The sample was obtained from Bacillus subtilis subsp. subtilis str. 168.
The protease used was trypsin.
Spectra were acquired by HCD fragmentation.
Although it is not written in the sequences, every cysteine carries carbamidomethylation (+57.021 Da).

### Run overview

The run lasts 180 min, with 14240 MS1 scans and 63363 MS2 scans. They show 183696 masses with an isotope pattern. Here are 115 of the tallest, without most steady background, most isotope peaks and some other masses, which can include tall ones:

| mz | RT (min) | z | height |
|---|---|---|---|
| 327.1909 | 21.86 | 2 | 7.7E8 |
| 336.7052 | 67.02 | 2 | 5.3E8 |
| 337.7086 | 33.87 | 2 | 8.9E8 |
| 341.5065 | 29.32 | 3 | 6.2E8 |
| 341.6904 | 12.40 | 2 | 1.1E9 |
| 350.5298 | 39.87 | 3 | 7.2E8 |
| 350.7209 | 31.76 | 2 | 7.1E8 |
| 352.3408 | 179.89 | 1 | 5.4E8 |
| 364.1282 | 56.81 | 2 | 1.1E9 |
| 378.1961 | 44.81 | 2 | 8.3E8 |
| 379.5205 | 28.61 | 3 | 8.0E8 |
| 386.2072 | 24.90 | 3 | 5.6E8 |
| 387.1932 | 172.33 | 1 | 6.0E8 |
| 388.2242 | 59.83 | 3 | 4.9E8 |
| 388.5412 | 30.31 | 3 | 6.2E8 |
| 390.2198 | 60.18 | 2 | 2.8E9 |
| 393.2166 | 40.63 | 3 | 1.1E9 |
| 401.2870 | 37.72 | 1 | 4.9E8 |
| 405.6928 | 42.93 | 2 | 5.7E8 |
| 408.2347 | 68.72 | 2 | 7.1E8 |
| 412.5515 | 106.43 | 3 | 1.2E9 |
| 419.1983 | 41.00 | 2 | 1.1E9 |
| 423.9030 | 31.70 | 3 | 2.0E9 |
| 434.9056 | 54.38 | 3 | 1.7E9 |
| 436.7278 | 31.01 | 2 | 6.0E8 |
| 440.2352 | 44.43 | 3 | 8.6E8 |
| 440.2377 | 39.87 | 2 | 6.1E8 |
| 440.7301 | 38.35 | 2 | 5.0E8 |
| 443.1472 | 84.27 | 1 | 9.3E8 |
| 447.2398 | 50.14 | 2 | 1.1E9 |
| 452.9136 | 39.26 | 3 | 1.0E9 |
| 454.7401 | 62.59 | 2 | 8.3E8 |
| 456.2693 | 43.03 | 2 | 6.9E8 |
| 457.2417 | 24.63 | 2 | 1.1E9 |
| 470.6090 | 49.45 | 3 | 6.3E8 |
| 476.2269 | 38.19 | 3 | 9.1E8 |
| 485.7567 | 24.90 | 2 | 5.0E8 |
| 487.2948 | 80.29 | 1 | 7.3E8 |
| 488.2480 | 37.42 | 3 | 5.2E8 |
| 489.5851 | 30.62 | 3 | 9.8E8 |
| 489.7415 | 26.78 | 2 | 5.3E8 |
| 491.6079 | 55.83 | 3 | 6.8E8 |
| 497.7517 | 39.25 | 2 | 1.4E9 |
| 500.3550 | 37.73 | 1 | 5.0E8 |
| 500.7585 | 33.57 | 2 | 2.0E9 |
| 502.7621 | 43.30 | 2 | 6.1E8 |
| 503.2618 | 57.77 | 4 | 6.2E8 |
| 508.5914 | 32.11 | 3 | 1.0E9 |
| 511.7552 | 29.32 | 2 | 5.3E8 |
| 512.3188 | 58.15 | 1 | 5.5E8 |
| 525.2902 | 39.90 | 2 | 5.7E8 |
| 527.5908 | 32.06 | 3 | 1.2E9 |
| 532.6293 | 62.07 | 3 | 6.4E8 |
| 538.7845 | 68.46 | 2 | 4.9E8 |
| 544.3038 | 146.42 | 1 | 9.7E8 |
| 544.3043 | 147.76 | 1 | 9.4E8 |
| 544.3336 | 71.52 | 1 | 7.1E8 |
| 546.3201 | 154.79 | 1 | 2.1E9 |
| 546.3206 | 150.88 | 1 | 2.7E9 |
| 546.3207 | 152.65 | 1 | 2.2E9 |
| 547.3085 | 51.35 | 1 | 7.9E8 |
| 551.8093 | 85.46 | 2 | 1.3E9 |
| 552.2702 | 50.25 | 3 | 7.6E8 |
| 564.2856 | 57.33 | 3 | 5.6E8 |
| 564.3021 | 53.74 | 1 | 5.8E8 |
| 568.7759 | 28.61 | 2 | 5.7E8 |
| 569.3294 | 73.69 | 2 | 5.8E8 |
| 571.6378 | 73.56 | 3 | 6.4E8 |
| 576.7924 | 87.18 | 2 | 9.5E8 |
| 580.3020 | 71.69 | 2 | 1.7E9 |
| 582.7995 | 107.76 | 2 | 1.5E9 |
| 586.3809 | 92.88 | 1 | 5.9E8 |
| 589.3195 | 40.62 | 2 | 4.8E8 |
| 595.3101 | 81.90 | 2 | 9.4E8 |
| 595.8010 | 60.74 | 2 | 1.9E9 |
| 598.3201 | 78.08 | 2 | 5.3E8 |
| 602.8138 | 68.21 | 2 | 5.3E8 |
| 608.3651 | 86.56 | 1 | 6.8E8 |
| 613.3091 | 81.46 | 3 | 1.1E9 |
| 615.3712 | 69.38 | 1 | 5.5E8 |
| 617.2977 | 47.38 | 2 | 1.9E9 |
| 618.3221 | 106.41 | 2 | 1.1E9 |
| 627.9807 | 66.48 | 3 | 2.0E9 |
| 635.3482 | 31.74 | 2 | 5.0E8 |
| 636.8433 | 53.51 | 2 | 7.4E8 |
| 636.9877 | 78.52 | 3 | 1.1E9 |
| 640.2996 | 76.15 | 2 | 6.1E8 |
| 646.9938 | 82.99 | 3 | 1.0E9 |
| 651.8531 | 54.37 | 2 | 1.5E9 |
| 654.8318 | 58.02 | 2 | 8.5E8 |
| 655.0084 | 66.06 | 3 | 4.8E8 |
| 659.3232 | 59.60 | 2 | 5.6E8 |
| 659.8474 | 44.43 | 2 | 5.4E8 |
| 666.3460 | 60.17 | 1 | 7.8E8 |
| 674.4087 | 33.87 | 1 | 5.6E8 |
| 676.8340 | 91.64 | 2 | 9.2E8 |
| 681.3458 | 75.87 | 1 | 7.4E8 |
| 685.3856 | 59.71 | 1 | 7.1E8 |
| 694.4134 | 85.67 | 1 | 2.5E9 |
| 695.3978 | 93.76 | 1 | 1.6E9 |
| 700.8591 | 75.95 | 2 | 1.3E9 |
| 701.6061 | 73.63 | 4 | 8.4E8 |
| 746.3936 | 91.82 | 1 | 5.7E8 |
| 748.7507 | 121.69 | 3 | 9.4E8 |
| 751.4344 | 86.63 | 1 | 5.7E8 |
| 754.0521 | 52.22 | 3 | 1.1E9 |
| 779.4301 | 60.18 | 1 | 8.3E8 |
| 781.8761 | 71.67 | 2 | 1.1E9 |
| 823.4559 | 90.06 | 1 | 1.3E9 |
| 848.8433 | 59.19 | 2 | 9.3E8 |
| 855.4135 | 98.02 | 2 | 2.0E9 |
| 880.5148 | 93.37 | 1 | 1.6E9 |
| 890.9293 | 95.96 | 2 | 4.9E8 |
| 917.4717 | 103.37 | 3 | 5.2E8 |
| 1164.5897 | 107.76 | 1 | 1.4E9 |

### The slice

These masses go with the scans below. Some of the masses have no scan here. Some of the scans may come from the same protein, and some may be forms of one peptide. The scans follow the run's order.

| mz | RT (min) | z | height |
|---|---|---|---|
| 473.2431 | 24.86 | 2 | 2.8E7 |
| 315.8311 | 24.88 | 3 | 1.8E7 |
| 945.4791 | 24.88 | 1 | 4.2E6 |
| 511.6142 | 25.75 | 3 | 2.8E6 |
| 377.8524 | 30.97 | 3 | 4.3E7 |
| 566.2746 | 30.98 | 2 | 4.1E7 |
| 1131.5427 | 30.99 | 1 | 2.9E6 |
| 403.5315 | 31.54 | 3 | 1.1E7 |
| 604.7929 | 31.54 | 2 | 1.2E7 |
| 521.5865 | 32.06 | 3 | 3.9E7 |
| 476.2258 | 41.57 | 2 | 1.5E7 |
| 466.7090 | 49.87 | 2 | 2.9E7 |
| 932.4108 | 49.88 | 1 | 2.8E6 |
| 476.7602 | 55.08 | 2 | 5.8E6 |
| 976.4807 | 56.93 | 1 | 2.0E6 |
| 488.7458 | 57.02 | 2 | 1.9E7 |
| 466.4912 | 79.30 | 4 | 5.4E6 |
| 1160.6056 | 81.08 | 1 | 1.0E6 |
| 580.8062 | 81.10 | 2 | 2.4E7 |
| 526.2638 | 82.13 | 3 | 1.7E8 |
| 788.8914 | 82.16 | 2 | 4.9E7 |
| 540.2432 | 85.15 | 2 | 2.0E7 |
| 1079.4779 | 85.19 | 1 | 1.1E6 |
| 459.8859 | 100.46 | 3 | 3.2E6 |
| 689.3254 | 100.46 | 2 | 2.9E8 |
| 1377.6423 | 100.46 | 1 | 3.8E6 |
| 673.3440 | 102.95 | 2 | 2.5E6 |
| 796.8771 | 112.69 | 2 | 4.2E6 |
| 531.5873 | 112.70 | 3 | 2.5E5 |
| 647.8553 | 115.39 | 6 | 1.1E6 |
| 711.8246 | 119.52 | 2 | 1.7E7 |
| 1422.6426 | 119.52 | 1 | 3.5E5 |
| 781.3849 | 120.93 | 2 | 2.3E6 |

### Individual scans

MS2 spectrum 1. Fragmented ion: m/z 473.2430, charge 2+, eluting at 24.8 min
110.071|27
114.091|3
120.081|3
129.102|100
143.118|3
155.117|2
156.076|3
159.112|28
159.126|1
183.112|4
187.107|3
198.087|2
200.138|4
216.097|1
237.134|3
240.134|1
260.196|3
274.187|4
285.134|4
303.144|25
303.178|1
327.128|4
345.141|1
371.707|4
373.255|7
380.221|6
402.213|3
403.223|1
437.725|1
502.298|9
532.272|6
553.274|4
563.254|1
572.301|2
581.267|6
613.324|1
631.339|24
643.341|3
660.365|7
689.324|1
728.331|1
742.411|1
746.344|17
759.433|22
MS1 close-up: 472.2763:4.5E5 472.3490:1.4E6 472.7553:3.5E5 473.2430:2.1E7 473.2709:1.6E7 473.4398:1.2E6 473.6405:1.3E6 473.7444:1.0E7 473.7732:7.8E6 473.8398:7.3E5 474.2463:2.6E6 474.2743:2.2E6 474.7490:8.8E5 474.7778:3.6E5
Call: AKGGTEVHF
Probability: 99%
Source protein: Large ribosomal subunit protein uL16 (rplP, P14577)
Peak assignments:
110.071 immonium H
120.081 immonium F
183.112 b2-NH3
198.087 int(GGT-H2O)
200.138 b2
216.097 int(GGT)
240.134 b3-NH3
285.134 y2-H2O
303.144 y2
345.141 int(GGTE)
402.213 y3
437.725 y8 2+
643.341 b7
689.324 y6
728.331 y7-H2O
746.344 y7

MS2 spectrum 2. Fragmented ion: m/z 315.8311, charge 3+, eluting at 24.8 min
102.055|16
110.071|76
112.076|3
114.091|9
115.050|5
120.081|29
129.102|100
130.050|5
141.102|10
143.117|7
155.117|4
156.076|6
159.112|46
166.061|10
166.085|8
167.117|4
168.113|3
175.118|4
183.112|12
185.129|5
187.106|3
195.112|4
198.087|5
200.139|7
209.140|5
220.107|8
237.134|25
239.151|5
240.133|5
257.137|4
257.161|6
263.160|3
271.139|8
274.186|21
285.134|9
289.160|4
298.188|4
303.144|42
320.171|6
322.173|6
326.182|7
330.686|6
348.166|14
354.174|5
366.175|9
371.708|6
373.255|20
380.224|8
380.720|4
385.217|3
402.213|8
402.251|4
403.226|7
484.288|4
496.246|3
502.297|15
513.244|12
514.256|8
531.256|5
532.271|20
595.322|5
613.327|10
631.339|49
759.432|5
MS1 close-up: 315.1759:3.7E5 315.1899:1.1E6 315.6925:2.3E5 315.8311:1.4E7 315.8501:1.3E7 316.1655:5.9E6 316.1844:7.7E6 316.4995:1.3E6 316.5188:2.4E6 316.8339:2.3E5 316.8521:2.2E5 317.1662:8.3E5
Same neutral mass as scan 1, at another charge and at about the same time. The peaks in common include scan 1's b2, y2 and y3.
Call: AKGGTEVHF
Probability: 99%
Source protein: Large ribosomal subunit protein uL16 (rplP, P14577)
Peak assignments:
102.055 immonium E
110.071 immonium H
120.081 b3-H2O 2+
166.085 y1
183.112 b2-NH3
200.139 b2
239.151 b3-H2O
240.133 b3-NH3
257.161 b3
285.134 y2-H2O
303.144 y2
322.173 b7 2+
348.166 int(EVH-H2O)
366.175 int(EVH)
402.213 y3
513.244 y4-H2O
531.256 y4

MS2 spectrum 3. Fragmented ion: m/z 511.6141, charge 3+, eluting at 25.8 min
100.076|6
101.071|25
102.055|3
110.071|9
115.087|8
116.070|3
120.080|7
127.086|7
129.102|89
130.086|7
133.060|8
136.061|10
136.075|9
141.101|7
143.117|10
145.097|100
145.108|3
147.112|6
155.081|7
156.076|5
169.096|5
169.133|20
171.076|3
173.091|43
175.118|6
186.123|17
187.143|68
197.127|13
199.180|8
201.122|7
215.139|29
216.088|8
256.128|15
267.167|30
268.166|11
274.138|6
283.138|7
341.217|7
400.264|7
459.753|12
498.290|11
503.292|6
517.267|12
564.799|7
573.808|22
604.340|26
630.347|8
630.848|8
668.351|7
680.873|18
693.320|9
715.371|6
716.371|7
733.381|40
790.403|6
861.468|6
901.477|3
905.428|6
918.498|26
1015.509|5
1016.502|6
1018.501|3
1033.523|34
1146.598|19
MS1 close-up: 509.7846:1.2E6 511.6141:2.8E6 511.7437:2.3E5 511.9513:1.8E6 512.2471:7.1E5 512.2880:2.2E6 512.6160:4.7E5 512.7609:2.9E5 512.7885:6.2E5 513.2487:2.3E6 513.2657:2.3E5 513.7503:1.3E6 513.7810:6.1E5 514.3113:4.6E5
Call: TATIIDGKETAREK
Probability: 99%
Source protein: Bifunctional protein FolD (folD, P54382)
Peak assignments:
102.055 immonium E
129.102 y1-H2O
130.086 y1-NH3
145.097 a2
147.112 y1
155.081 b2-H2O
173.091 b2
186.123 int(GK)
187.143 int(TI-CO)
197.127 int(TI-H2O)
215.139 int(TI)
256.128 b3-H2O
274.138 b3
459.753 y8 2+
503.292 y4
517.267 y9 2+
564.799 y10-H2O 2+
573.808 y10 2+
604.340 y5
630.347 y11 2+
630.848 y11 2+ isotope
680.873 y12 2+
715.371 y6-H2O
733.381 y6
861.468 y7
901.477 y8-NH3
918.498 y8
1015.509 y9-H2O
1016.502 y9-NH3
1033.523 y9
1146.598 y10

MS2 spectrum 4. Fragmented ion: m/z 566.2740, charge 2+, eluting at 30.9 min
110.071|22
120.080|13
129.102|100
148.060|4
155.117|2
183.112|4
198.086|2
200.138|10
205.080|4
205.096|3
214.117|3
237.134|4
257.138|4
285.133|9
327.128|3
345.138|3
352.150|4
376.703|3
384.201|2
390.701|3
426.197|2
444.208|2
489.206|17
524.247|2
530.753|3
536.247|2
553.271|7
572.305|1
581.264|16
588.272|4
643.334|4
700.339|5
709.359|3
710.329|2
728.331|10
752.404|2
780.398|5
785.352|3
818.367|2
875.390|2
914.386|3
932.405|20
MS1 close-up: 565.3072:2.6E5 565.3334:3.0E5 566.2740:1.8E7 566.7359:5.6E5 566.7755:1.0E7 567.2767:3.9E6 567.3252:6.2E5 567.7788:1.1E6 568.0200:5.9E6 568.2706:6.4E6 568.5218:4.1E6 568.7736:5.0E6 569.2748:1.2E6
Against scan 2, the neutral mass is about 186.06 Da heavier. Shared peaks include scan 2's b2. Shifted by that mass: that scan's y1 to 352.150 (y3 here), y2 to 489.206 (y4 here), y3 to 588.272 (y5 here).
Call: AKGGTEVHFGE
Probability: 99%
Source protein: Large ribosomal subunit protein uL16 (rplP, P14577)
Peak assignments:
110.071 immonium H
120.080 immonium F
148.060 y1
183.112 b2-NH3
200.138 b2
205.080 y2
345.138 int(GGTE)
352.150 y3
384.201 int(VHF)
390.701 b8 2+
489.206 y4
530.753 y10 2+
588.272 y5
643.334 b7
752.404 a8
780.398 b8
818.367 y7
875.390 y8
914.386 y9-H2O
932.405 y9

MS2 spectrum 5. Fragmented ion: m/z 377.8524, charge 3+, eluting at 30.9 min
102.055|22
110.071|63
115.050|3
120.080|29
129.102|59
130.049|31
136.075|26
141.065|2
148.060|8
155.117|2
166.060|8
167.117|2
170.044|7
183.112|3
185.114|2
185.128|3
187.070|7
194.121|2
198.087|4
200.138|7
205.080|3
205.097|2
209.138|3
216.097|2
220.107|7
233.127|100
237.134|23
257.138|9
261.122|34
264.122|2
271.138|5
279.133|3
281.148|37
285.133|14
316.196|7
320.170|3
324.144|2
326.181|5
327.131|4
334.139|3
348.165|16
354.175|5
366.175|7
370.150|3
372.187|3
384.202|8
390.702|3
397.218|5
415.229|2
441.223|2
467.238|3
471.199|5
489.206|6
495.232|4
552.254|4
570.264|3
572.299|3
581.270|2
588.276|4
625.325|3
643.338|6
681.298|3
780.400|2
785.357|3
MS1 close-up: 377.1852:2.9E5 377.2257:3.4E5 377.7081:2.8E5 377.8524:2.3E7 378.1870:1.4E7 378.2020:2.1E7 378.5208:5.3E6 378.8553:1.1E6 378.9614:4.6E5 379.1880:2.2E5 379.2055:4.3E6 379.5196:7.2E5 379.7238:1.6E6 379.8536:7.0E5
The same neutral mass as scan 4, in a different charge state and at about the same time. Shared peaks include scan 4's b2, b7, b8, b8 2+, y1, y2, y4 and y5.
Call: AKGGTEVHFGE
Probability: 99%
Source protein: Large ribosomal subunit protein uL16 (rplP, P14577)
Peak assignments:
102.055 immonium E
110.071 immonium H
120.080 b3-H2O 2+
130.049 y1-H2O
148.060 y1
183.112 b2-NH3
187.070 y2-H2O
198.087 int(GGT-H2O)
200.138 b2
205.080 y2
216.097 int(GGT)
264.122 b6-NH3 2+
334.139 y3-H2O
348.165 int(EVH-H2O)
354.175 y10 3+
366.175 int(EVH)
384.202 int(VHF)
390.702 b8 2+
397.218 b5-H2O
415.229 b5
441.223 int(VHFG)
471.199 y4-H2O
489.206 y4
570.264 y5-H2O
588.276 y5
625.325 b7-H2O
643.338 b7
780.400 b8

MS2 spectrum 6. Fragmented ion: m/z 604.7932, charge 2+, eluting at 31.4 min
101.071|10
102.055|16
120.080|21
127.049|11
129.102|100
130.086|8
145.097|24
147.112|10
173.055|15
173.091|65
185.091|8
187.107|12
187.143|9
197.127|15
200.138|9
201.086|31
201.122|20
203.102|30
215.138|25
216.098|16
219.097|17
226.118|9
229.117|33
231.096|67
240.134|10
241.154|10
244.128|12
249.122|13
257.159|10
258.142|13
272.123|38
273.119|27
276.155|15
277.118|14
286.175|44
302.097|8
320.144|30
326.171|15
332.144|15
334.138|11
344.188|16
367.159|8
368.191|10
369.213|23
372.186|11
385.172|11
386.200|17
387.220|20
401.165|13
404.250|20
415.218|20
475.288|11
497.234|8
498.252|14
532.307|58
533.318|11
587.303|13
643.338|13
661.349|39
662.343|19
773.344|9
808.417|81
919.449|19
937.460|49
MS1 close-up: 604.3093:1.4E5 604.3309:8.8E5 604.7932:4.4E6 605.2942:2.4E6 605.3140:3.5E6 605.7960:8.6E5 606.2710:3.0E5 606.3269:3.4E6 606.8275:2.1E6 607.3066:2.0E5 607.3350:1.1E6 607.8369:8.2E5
Call: GDVEFEGAKEK
Probability: 99%
Source protein: Bifunctional protein FolD (folD, P54382)
Peak assignments:
102.055 immonium E
120.080 immonium F
129.102 y1-H2O
130.086 y1-NH3
147.112 y1
173.055 b2
244.128 a3
257.159 int(GAK)
258.142 y2-H2O
272.123 b3
276.155 y2
334.138 int(FEG)
386.200 int(EGAK)
387.220 y3-NH3
401.165 b4
404.250 y3
475.288 y4
532.307 y5
643.338 y6-H2O
661.349 y6
808.417 y7
919.449 y8-H2O
937.460 y8

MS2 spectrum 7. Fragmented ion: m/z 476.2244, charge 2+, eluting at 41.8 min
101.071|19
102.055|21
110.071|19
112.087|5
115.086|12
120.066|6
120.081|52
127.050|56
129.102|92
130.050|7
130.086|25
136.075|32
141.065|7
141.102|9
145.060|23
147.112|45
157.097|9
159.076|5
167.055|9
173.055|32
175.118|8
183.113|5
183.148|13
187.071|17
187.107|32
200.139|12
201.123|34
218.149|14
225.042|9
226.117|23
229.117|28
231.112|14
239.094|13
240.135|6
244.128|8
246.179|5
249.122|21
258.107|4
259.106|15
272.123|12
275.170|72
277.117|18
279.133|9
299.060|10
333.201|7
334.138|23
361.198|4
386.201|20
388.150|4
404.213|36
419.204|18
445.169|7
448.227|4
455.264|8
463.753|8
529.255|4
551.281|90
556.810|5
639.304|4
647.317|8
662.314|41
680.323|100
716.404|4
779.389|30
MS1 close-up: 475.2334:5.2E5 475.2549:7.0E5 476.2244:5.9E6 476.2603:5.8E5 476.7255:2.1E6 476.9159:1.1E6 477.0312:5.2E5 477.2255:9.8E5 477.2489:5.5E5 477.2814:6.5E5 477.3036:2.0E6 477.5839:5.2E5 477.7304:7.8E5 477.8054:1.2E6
Against scan 6, this peptide measures about 257.14 Da lighter. Recurring here: that scan's b2, b3 and y1. Moved by the same mass: that scan's y4 to 218.149 (y2 here), y5 to 275.170 (y3 here), y6 to 404.213 (y4 here), y7 to 551.281 (y5 here), y8 to 680.323 (y6 here).
Call: GDVEFEGAK
Probability: 99%
Source protein: Bifunctional protein FolD (folD, P54382)
Peak assignments:
102.055 immonium E
120.081 immonium F
129.102 y1-H2O
130.086 y1-NH3
145.060 a2
147.112 y1
159.076 int(EG-CO)
173.055 b2
187.071 int(EG)
200.139 y2-H2O
201.123 y2-NH3
218.149 y2
229.117 int(VE)
244.128 a3
249.122 int(EF-CO)
258.107 int(EGA)
259.106 int(EF-H2O)
272.123 b3
275.170 y3
277.117 int(EF)
334.138 int(FEG)
386.201 y4-H2O
404.213 y4
551.281 y5
662.314 y6-H2O
680.323 y6
779.389 y7

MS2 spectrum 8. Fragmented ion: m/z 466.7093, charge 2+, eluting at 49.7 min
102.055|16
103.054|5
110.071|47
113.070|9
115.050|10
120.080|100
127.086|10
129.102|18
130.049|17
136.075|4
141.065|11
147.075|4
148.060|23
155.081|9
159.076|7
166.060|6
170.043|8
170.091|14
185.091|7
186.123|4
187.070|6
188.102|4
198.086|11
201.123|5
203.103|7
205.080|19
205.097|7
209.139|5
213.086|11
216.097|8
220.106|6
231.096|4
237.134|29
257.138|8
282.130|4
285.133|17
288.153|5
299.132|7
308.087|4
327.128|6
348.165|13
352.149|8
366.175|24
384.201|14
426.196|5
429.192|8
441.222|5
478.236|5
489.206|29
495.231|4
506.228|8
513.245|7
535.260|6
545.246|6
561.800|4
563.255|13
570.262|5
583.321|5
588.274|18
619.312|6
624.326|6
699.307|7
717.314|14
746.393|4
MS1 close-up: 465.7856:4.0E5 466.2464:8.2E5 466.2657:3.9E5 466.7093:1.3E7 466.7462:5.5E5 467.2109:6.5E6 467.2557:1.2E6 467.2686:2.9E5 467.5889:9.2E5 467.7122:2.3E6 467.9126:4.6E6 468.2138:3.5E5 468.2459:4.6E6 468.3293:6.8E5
Against scan 4, this peptide measures about 199.13 Da lighter. Recurring here: that scan's y1, y2, y3, y4 and y5.
Call: GGTEVHFGE
Probability: 99%
Source protein: Large ribosomal subunit protein uL16 (rplP, P14577)
Peak assignments:
102.055 immonium E
110.071 immonium H
115.050 b2
120.080 immonium F
130.049 y1-H2O
141.065 int(GT-H2O)
148.060 y1
159.076 int(GT)
187.070 y2-H2O
188.102 a3
198.086 b3-H2O
203.103 int(TE-CO)
205.080 y2
205.097 int(FG)
209.139 int(VH-CO)
213.086 int(TE-H2O)
216.097 b3
231.096 int(TE)
237.134 int(VH)
257.138 int(HF-CO)
282.130 b6-H2O 2+
285.133 int(HF)
327.128 b4-H2O
348.165 int(EVH-H2O)
352.149 y3
366.175 int(EVH)
384.201 int(VHF)
426.196 b5-H2O
429.192 y8-H2O 2+
441.222 int(VHFG)
489.206 y4
513.245 int(EVHF)
563.255 b6-H2O
570.262 y5-H2O
588.274 y5
699.307 y6-H2O
717.314 y6

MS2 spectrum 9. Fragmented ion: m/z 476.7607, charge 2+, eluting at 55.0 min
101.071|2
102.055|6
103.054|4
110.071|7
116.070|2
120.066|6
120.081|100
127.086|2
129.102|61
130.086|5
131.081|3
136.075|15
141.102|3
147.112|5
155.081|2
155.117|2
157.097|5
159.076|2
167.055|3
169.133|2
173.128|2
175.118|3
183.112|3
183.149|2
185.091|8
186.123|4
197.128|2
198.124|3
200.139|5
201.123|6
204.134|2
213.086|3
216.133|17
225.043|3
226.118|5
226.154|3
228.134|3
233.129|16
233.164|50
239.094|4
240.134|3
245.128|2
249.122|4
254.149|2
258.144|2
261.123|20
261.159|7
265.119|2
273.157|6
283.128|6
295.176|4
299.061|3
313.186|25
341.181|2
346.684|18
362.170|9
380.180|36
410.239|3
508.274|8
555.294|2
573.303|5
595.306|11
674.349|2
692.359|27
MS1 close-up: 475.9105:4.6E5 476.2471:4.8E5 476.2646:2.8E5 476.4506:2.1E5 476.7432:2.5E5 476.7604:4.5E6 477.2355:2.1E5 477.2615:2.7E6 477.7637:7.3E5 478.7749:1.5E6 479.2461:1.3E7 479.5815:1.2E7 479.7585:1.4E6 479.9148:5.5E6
Call: IFPSKPYT
Probability: 99%
Source protein: Large ribosomal subunit protein uL16 (rplP, P14577)
Peak assignments:
102.055 y1-H2O
120.066 y1
120.081 immonium F
136.075 immonium Y
157.097 int(PS-CO)
185.091 int(PS)
198.124 int(SK-H2O)
216.133 int(SK)
226.154 int(KP)
233.129 int(PY-CO)
233.164 a2
245.128 int(FP)
261.123 int(PY)
261.159 b2
265.119 y2-H2O
283.128 y2
295.176 int(PSK-H2O)
313.186 int(PSK)
346.684 y6 2+
362.170 y3-H2O
380.180 y3
410.239 int(PSKP)
508.274 y4
573.303 int(PSKPY)
595.306 y5
674.349 y6-H2O
692.359 y6

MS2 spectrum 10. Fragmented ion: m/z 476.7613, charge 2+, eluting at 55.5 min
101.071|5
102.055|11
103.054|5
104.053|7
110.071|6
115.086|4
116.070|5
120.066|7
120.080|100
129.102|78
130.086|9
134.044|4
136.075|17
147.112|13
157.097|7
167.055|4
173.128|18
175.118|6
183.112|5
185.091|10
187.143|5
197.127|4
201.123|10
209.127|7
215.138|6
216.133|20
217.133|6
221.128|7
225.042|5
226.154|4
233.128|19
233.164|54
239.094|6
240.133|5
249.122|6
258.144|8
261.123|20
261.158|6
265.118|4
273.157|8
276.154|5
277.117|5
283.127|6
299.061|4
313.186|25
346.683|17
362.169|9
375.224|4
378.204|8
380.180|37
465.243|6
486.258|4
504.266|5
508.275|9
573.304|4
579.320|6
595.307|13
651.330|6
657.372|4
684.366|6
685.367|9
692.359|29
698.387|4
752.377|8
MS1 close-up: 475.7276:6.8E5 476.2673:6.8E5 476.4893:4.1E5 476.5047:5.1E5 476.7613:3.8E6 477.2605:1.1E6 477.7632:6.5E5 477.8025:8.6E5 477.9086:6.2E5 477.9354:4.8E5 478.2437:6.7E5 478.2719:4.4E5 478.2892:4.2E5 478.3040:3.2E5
Same precursor as scan 9. The peaks in common include scan 9's b2, y1, y2, y3, y4, y5, y6 and y6 2+.
Call: IFPSKPYT
Probability: 99%
Source protein: Large ribosomal subunit protein uL16 (rplP, P14577)
Peak assignments:
102.055 y1-H2O
120.066 y1
120.080 immonium F
136.075 immonium Y
157.097 int(PS-CO)
185.091 int(PS)
216.133 int(SK)
226.154 int(KP)
233.128 int(PY-CO)
233.164 a2
261.123 int(PY)
261.158 b2
265.118 y2-H2O
283.127 y2
313.186 int(PSK)
346.683 y6 2+
362.169 y3-H2O
380.180 y3
508.275 y4
573.304 int(PSKPY)
595.307 y5
692.359 y6

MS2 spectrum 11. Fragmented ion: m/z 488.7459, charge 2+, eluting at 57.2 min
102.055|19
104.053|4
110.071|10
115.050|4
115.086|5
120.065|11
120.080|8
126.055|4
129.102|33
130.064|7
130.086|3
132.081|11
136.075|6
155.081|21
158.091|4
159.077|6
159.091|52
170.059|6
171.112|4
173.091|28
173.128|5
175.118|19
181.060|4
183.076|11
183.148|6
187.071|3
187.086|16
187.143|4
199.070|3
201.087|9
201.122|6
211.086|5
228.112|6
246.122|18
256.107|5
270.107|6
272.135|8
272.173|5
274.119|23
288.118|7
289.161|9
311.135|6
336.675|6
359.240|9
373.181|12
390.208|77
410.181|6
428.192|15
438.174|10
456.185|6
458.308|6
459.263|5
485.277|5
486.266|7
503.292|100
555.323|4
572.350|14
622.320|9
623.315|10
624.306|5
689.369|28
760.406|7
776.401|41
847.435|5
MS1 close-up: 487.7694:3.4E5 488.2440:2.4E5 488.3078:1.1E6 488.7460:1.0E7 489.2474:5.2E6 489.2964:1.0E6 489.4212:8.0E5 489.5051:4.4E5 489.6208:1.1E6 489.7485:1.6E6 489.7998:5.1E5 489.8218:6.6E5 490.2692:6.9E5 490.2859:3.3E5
Call: EASWITNR
Probability: 99%
Source protein: Large ribosomal subunit protein uL16 (rplP, P14577)
Peak assignments:
102.055 a1
158.091 y1-NH3
159.077 int(AS)
159.091 immonium W
173.091 a2
175.118 y1
183.076 b2-H2O
201.087 b2
246.122 int(SW-CO)
256.107 int(SW-H2O)
270.107 b3-H2O
272.135 y2-NH3
274.119 int(SW)
288.118 b3
289.161 y2
336.675 y5-NH3 2+
373.181 y3-NH3
390.208 y3
456.185 b4-H2O
485.277 y4-H2O
486.266 y4-NH3
503.292 y4
689.369 y5
776.401 y6
847.435 y7

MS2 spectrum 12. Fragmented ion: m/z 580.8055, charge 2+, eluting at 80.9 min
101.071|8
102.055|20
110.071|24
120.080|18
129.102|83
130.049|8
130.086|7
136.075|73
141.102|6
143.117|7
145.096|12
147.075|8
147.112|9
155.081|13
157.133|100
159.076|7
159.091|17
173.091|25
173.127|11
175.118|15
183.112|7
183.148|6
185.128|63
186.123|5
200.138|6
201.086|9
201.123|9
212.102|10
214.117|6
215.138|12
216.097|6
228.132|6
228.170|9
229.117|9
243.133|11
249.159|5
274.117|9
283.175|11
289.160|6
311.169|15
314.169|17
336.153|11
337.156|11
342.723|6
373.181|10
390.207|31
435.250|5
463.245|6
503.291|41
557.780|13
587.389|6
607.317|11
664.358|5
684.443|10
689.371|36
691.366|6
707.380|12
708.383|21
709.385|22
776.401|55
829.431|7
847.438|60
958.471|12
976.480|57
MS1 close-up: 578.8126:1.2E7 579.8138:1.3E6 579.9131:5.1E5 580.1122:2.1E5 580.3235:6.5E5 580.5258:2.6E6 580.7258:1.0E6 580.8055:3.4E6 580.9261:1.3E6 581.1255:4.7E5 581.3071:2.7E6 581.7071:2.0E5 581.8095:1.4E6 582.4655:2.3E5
Relative to scan 11, the neutral mass is about 184.12 Da heavier. Shared peaks include that scan's y1, y2, y3, y4, y5, y6 and y7.
Call: ALEASWITNR
Probability: 99%
Source protein: Large ribosomal subunit protein uL16 (rplP, P14577)
Peak assignments:
102.055 immonium E
157.133 a2
159.076 int(AS)
159.091 immonium W
173.091 int(EA-CO)
175.118 y1
185.128 b2
201.086 int(EA)
215.138 int(IT)
216.097 int(TN)
243.133 int(LE)
274.117 int(SW)
289.160 y2
314.169 b3
373.181 y3-NH3
390.207 y3
503.291 y4
689.371 y5
776.401 y6
829.431 y7-H2O
847.438 y7
958.471 y8-H2O
976.480 y8

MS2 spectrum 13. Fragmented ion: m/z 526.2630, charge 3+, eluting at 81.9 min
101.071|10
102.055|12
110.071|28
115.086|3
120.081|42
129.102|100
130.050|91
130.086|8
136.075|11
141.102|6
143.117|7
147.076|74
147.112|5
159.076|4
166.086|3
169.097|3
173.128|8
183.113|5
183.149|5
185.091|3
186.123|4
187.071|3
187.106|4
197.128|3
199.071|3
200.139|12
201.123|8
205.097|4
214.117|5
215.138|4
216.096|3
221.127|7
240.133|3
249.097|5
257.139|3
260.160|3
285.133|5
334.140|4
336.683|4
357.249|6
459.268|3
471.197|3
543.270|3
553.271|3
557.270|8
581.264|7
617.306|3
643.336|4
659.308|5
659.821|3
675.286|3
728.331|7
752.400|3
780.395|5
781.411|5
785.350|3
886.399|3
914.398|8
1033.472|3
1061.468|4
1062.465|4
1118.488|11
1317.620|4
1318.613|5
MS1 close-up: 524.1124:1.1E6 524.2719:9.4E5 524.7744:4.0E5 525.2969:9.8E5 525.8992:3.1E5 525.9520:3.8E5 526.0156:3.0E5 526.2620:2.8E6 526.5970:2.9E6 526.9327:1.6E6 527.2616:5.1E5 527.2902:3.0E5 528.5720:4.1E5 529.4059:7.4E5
Compared with scan 5, this peptide measures about 445.23 Da heavier. Recurring here: that scan's b2, b7 and b8.
Call: AKGGTEVHFGEFGIQ
Probability: 80%
Source protein: Large ribosomal subunit protein uL16 (rplP, P14577), if the peptide is right
Peak assignments:
101.071 immonium Q
102.055 immonium E
110.071 immonium H
120.081 b3-H2O 2+
130.050 y1-NH3
147.076 y1
159.076 int(GT)
183.113 b2-NH3
186.123 int(KG)
187.071 int(GE)
200.139 b2
205.097 int(FG)
216.096 int(GGT)
240.133 b3-NH3
257.139 int(HF-CO)
260.160 y2
285.133 int(HF)
334.140 int(FGE)
471.197 int(HFGE)
557.270 b11 2+
643.336 b7
659.308 b13 2+
752.400 a8
780.395 b8
1317.620 b13
1318.613 b13 isotope

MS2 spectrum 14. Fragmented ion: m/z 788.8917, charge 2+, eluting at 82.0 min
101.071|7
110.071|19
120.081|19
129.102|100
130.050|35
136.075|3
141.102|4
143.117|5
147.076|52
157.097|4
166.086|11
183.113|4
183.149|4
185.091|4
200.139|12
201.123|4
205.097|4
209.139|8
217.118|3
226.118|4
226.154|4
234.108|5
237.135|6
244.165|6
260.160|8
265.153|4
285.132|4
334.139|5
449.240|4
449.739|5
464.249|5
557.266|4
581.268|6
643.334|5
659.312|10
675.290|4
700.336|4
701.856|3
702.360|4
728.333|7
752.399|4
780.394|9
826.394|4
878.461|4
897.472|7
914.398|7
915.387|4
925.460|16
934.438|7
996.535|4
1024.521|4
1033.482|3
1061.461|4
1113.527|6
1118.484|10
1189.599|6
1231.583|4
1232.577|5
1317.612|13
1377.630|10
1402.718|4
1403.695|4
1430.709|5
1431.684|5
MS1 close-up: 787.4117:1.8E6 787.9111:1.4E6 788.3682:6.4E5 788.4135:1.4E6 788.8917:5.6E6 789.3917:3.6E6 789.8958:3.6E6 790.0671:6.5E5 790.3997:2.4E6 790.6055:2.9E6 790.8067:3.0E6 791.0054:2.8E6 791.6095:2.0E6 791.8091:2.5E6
Against scan 5, this peptide measures about 445.23 Da heavier. The peaks in common include scan 5's b2, b7 and b8. Moved by the same mass: scan 5's y4 to 934.438 (y8 here).
Call: AKGGTEVHFGEFGIQ
Probability: 75%
Source protein: Large ribosomal subunit protein uL16 (rplP, P14577), if the peptide is right
Peak assignments:
101.071 immonium Q
110.071 immonium H
120.081 immonium F
130.050 y1-NH3
147.076 y1
183.113 b2-NH3
200.139 b2
205.097 int(FG)
209.139 int(VH-CO)
237.135 int(VH)
260.160 y2
285.132 int(HF)
334.139 int(FGE)
464.249 y4
557.266 b11 2+
643.334 b7
659.312 b13 2+
752.399 a8
780.394 b8
934.438 y8
1113.527 b11
1317.612 b13
1377.630 y13
1430.709 b14

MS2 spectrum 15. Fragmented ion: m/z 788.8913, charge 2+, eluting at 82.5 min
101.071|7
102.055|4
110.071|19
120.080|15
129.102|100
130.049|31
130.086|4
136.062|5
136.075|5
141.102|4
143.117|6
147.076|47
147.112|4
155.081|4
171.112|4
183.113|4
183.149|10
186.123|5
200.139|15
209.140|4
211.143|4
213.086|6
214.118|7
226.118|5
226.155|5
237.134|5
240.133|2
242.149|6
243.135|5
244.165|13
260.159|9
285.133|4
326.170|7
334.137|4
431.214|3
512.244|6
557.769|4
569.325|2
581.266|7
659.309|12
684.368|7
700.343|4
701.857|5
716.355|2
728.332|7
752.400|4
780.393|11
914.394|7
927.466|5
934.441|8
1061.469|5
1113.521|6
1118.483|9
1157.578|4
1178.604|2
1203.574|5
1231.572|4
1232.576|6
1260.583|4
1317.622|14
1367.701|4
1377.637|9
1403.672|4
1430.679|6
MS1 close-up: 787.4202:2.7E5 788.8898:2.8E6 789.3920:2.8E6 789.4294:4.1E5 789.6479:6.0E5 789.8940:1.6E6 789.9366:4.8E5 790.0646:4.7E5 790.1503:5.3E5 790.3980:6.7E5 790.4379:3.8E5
Compared with scan 5, this peptide measures about 445.23 Da heavier. Recurring here: that scan's b2 and b8. Shifted by that mass: scan 5's y4 to 934.441 (y8 here).
Call: AKGGTEVHFGEFGIQ
Probability: 98%
Source protein: Large ribosomal subunit protein uL16 (rplP, P14577)
Peak assignments:
101.071 immonium Q
102.055 immonium E
110.071 immonium H
120.080 immonium F
130.049 y1-NH3
147.076 y1
183.113 b2-NH3
200.139 b2
240.133 b3-NH3
242.149 y2-H2O
243.135 y2-NH3
260.159 y2
334.137 int(FGE)
659.309 b13 2+
752.400 a8
780.393 b8
927.466 b9
934.441 y8
1113.521 b11
1260.583 b12
1317.622 b13
1377.637 y13
1430.679 b14

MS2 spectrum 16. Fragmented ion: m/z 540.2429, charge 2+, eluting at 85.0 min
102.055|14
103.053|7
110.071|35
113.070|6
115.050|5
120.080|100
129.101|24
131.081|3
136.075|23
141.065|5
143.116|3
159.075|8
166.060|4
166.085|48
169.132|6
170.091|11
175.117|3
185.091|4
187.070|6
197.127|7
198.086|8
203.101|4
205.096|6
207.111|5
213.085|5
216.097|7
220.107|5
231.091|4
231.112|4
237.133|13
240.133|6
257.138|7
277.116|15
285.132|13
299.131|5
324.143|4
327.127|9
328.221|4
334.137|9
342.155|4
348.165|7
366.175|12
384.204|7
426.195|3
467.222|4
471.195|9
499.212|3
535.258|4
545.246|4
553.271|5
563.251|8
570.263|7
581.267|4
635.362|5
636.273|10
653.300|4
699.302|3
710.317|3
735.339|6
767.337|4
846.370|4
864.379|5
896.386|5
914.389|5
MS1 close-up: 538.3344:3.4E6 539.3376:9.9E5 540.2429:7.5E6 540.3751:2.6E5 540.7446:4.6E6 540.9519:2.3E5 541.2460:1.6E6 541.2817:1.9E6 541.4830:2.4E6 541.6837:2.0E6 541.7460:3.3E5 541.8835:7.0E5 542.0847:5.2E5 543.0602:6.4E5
Relative to scan 8, the neutral mass is about 147.07 Da heavier. The peaks in common include scan 8's b2 and b3. Moved by the same mass: scan 8's y3 to 499.212 (y4 here), y4 to 636.273 (y5 here), y5 to 735.339 (y6 here), y6 to 864.379 (y7 here).
Call: GGTEVHFGEF
Probability: 99%
Source protein: Large ribosomal subunit protein uL16 (rplP, P14577)
Peak assignments:
102.055 immonium E
110.071 immonium H
115.050 b2
120.080 immonium F
131.081 int(GT-CO)
141.065 int(GT-H2O)
159.075 int(GT)
166.085 y1
187.070 int(GE)
198.086 b3-H2O
205.096 int(FG)
216.097 b3
237.133 int(VH)
257.138 int(HF-CO)
277.116 y2-H2O
285.132 int(HF)
327.127 b4-H2O
334.137 y3-H2O
342.155 int(HFG)
348.165 int(EVH-H2O)
366.175 int(EVH)
426.195 b5-H2O
467.222 int(TEVH)
471.195 int(HFGE)
499.212 y4
553.271 a6
563.251 b6-H2O
581.267 b6
636.273 y5
710.317 b7-H2O
735.339 y6
767.337 b8-H2O
846.370 y7-H2O
864.379 y7
896.386 b9-H2O
914.389 b9

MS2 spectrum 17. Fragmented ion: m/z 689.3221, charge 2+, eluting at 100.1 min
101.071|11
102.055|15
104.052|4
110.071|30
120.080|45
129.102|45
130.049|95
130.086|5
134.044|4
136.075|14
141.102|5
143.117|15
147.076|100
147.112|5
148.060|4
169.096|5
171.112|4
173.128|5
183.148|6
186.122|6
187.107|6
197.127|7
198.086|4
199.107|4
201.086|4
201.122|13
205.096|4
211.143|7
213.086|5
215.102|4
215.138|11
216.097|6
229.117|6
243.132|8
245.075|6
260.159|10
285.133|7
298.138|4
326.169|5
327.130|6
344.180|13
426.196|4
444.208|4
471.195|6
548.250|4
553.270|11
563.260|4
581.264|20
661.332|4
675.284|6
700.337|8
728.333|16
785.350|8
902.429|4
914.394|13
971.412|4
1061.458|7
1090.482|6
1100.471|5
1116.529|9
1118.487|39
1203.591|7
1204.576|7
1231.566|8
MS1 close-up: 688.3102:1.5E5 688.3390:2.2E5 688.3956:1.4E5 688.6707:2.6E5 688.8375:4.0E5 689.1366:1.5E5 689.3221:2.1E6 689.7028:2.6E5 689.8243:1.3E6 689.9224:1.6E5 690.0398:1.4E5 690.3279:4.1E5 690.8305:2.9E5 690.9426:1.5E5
Relative to scan 15, this peptide measures about 199.14 Da lighter. Recurring here: that scan's y1 and y2. Shifted by that mass: that scan's b8 to 581.264 (b6 here), b9 to 728.333 (b7 here), b11 to 914.394 (b9 here), b12 to 1061.458 (b10 here), b13 to 1118.487 (b11 here).
Call: GGTEVHFGEFGIQ
Probability: 99%
Source protein: Large ribosomal subunit protein uL16 (rplP, P14577)
Peak assignments:
101.071 immonium Q
102.055 immonium E
110.071 immonium H
120.080 immonium F
130.049 y1-NH3
143.117 int(GI-CO)
147.076 y1
171.112 int(GI)
198.086 b3-H2O
201.122 int(EV-CO)
205.096 int(FG)
216.097 b3
229.117 int(EV)
243.132 y2-NH3
260.159 y2
285.133 int(HF)
327.130 b4-H2O
426.196 b5-H2O
444.208 b5
471.195 int(HFGE)
553.270 a6
563.260 b6-H2O
581.264 b6
700.337 a7
728.333 b7
785.350 b8
914.394 b9
1061.458 b10
1090.482 a11
1100.471 b11-H2O
1118.487 b11
1231.566 b12

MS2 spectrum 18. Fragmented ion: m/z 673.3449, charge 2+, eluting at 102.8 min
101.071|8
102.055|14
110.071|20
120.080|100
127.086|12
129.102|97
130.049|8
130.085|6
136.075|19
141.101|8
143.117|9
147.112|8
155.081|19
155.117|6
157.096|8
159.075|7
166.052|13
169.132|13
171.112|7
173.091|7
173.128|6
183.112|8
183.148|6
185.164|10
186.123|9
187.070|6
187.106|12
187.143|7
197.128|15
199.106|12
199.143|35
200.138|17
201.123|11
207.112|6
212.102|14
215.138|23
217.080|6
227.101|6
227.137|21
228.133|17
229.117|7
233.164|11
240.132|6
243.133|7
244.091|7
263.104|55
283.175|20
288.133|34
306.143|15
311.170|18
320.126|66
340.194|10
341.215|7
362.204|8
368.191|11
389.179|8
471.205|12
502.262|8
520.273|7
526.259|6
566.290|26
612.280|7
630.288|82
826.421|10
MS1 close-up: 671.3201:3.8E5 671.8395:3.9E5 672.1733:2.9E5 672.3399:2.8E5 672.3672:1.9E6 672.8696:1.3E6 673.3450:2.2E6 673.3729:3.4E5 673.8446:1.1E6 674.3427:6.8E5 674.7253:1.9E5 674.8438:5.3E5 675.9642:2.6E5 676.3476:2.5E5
Call: ASFITPVPGGVGPM[+15.9949]
Probability: 99%
Source protein: Bifunctional protein FolD (folD, P54382)
Peak assignments:
102.055 y1-CH4SO
120.080 immonium F
159.075 b2
166.052 y1
199.106 y2-CH4SO
212.102 int(PGG)
263.104 y2
288.133 b3-H2O
306.143 b3
311.170 int(VPGG)
320.126 y3
362.204 int(FIT)
368.191 int(PGGVG)
502.262 b5-H2O
520.273 b5
566.290 y7-CH4SO
630.288 y7

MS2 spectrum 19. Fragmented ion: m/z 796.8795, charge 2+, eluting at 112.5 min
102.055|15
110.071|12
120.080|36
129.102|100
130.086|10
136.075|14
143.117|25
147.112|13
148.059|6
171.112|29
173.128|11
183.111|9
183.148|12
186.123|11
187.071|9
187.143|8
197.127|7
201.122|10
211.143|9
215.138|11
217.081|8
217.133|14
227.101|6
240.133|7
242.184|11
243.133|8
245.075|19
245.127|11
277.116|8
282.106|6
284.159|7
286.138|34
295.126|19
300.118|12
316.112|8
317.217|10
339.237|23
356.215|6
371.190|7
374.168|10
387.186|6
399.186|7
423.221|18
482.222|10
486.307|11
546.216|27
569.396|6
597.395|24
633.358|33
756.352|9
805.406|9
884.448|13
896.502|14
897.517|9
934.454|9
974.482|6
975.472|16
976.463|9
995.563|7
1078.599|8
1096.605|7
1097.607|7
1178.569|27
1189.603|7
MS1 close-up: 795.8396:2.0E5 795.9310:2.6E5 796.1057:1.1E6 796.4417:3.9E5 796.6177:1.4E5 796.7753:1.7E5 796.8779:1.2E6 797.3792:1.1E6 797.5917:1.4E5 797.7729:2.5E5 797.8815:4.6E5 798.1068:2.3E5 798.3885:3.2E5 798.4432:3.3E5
Call: VADEPFEGDPLKFE
Probability: 99%
Source protein: Ferredoxin (fer, P50727)
Peak assignments:
102.055 immonium E
120.080 immonium F
143.117 a2
148.059 y1
171.112 b2
277.116 y2-H2O
286.138 b3
295.126 y2
316.112 int(ADE)
339.237 int(PLK)
374.168 int(EPF)
423.221 y3
486.307 int(PLKF)
546.216 int(PFEGD)
633.358 y5
805.406 y7
934.454 y8
1178.569 y10

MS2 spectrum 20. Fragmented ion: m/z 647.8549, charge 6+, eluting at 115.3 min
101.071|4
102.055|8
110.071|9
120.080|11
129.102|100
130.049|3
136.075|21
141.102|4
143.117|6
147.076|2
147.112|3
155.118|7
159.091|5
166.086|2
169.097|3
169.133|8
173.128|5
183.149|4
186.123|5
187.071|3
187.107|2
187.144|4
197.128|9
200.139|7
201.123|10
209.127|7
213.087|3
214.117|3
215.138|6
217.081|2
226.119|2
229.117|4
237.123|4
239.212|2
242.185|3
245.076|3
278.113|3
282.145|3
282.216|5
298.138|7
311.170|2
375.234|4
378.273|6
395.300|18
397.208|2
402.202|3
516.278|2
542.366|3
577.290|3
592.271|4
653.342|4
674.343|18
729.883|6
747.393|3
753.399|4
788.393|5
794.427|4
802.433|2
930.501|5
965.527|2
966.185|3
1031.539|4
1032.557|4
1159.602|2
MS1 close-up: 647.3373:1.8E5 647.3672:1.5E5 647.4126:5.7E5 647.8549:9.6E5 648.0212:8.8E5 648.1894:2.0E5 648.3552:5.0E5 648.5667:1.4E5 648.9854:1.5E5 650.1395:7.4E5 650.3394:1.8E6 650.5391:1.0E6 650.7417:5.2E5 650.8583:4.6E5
Call: unknown

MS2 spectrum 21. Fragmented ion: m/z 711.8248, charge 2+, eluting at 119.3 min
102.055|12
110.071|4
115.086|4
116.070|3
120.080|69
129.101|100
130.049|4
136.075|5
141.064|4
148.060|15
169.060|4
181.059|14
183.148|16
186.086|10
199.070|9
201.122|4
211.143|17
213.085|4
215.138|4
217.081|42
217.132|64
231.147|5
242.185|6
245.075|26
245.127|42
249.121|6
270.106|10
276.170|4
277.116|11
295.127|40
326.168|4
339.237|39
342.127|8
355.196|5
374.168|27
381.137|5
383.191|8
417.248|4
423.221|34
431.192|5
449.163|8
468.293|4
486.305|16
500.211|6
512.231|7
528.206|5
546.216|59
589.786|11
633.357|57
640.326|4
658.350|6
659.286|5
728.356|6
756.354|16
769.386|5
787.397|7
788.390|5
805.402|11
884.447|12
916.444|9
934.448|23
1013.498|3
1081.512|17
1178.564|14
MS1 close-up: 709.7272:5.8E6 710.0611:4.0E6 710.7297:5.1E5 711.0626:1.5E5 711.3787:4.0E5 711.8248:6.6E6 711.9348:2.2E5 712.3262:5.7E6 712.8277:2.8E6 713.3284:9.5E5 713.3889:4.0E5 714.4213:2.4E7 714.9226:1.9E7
Against scan 19, the neutral mass is about 170.11 Da lighter. The peaks in common include scan 19's y1, y2, y3, y5, y7, y8 and y10.
Call: DEPFEGDPLKFE
Probability: 99%
Source protein: Ferredoxin (fer, P50727)
Peak assignments:
102.055 immonium E
120.080 immonium F
130.049 y1-H2O
148.060 y1
217.081 a2
245.075 b2
270.106 int(GDP)
277.116 y2-H2O
295.127 y2
326.168 int(DPL)
339.237 int(PLK)
342.127 b3
374.168 int(EPF)
383.191 int(GDPL)
423.221 y3
431.192 int(PFEG)
449.163 int(FEGD)
486.305 int(PLKF)
546.216 int(PFEGD)
589.786 y10 2+
633.357 y5
787.397 y7-H2O
805.402 y7
934.448 y8
1081.512 y9
1178.564 y10

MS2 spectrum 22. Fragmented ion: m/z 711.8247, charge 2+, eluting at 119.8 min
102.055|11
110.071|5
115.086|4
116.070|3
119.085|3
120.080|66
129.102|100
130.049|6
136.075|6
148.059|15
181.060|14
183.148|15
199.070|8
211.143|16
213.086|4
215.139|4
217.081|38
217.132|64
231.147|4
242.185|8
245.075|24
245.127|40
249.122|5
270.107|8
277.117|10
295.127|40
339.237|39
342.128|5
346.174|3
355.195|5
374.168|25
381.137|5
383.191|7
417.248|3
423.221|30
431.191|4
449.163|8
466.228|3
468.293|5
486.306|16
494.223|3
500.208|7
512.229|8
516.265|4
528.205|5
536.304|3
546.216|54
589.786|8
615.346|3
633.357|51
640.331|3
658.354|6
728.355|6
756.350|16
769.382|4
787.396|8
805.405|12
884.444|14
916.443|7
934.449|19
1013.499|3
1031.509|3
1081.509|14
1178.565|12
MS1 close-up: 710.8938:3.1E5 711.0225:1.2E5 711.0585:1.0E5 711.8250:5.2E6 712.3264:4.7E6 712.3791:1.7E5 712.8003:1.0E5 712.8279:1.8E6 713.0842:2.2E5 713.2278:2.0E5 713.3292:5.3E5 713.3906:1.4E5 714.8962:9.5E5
Same precursor as scan 21. Recurring here: scan 21's y2, y3, y5, y7, y8, y9, y10 and y10 2+.
Call: DEPFEGDPLKFE
Probability: 99%
Source protein: Ferredoxin (fer, P50727)
Peak assignments:
102.055 immonium E
120.080 immonium F
130.049 y1-H2O
148.059 y1
217.081 a2
245.075 b2
270.107 int(GDP)
277.117 y2-H2O
295.127 y2
339.237 int(PLK)
342.128 b3
374.168 int(EPF)
383.191 int(GDPL)
423.221 y3
431.191 int(PFEG)
449.163 int(FEGD)
486.306 int(PLKF)
536.304 y4
546.216 int(PFEGD)
589.786 y10 2+
615.346 y5-H2O
633.357 y5
787.396 y7-H2O
805.405 y7
916.443 y8-H2O
934.449 y8
1081.509 y9
1178.565 y10

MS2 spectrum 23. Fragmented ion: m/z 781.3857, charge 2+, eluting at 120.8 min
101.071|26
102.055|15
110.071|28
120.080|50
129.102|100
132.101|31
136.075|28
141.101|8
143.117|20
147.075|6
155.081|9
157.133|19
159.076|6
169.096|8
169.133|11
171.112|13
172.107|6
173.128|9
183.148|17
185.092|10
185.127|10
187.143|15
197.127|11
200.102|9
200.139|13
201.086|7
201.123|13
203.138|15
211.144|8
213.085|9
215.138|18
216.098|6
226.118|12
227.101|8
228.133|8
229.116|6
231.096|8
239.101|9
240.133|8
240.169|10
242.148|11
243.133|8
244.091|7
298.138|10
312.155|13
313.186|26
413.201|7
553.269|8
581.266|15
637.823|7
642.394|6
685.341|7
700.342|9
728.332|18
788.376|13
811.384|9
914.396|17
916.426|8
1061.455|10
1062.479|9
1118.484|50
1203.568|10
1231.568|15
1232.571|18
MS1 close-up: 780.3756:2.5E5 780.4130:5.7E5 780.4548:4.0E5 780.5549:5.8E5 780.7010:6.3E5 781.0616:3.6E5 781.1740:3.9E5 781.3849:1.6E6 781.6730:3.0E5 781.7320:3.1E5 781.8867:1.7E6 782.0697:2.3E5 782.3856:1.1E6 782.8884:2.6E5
Relative to scan 17, this peptide measures about 184.13 Da heavier. Recurring here: scan 17's b3, b6, b7, b9, b10, b11 and b12.
Call: GGTEVHFGEFGIQAL
Probability: 99%
Source protein: Large ribosomal subunit protein uL16 (rplP, P14577)
Peak assignments:
101.071 immonium Q
102.055 immonium E
110.071 immonium H
120.080 immonium F
132.101 y1
185.127 y2-H2O
203.138 y2
216.098 b3
313.186 y3-H2O
553.269 a6
581.266 b6
700.342 a7
728.332 b7
914.396 b9
1061.455 b10
1118.484 b11
1203.568 a12
1231.568 b12
1232.571 b12 isotope

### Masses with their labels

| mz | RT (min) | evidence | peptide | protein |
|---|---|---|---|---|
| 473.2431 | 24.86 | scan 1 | AKGGTEVHF | rplP |
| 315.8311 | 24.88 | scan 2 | AKGGTEVHF | rplP |
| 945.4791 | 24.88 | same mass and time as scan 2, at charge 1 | AKGGTEVHF | rplP |
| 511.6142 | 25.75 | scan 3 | TATIIDGKETAREK | folD |
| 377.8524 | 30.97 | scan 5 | AKGGTEVHFGE | rplP |
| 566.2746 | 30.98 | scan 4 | AKGGTEVHFGE | rplP |
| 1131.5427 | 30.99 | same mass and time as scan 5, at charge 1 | AKGGTEVHFGE | rplP |
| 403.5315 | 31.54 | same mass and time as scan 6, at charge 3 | GDVEFEGAKEK | folD |
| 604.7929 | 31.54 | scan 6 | GDVEFEGAKEK | folD |
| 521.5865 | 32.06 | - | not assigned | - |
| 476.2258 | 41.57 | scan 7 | GDVEFEGAK | folD |
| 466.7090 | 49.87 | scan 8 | GGTEVHFGE | rplP |
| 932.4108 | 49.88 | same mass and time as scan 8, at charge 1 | GGTEVHFGE | rplP |
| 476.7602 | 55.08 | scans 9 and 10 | IFPSKPYT | rplP |
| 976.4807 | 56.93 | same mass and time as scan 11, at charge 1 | EASWITNR | rplP |
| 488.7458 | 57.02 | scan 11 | EASWITNR | rplP |
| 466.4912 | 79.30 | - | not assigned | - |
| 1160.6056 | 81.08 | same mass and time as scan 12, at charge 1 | ALEASWITNR | rplP |
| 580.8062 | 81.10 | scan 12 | ALEASWITNR | rplP |
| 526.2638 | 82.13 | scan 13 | AKGGTEVHFGEFGIQ (uncertain) | rplP, if the peptide is right |
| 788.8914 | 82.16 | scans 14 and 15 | AKGGTEVHFGEFGIQ | rplP |
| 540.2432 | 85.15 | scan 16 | GGTEVHFGEF | rplP |
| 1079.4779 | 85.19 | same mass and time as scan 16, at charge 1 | GGTEVHFGEF | rplP |
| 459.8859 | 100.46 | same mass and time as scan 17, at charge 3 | GGTEVHFGEFGIQ | rplP |
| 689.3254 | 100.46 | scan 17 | GGTEVHFGEFGIQ | rplP |
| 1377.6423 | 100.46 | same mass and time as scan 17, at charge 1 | GGTEVHFGEFGIQ | rplP |
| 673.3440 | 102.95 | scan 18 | ASFITPVPGGVGPM[+15.9949] | folD |
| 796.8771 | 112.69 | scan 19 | VADEPFEGDPLKFE | fer |
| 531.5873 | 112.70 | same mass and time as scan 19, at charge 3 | VADEPFEGDPLKFE | fer |
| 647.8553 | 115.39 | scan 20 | not assigned | - |
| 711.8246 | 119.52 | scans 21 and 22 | DEPFEGDPLKFE | fer |
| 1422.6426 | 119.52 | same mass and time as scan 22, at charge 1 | DEPFEGDPLKFE | fer |
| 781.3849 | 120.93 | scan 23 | GGTEVHFGEFGIQAL | rplP |

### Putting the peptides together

- Scans 1, 2, 4, 5, 8, 9, 10, 11, 12, 15, 16, 17 and 23: 10 peptides of Large ribosomal subunit protein uL16 (rplP, P14577). These scans cover residues 21-45 and 68-75 of its 144 residues. Scans 13 and 14 may belong here too.
- Scans 3, 6, 7 and 18: 4 peptides of Bifunctional protein FolD (folD, P54382). These scans cover residues 2-15 and 241-265 of its 283 residues.
- Scans 19, 21 and 22: 2 peptides of Ferredoxin (fer, P50727). These scans cover residues 69-82 of its 82 residues.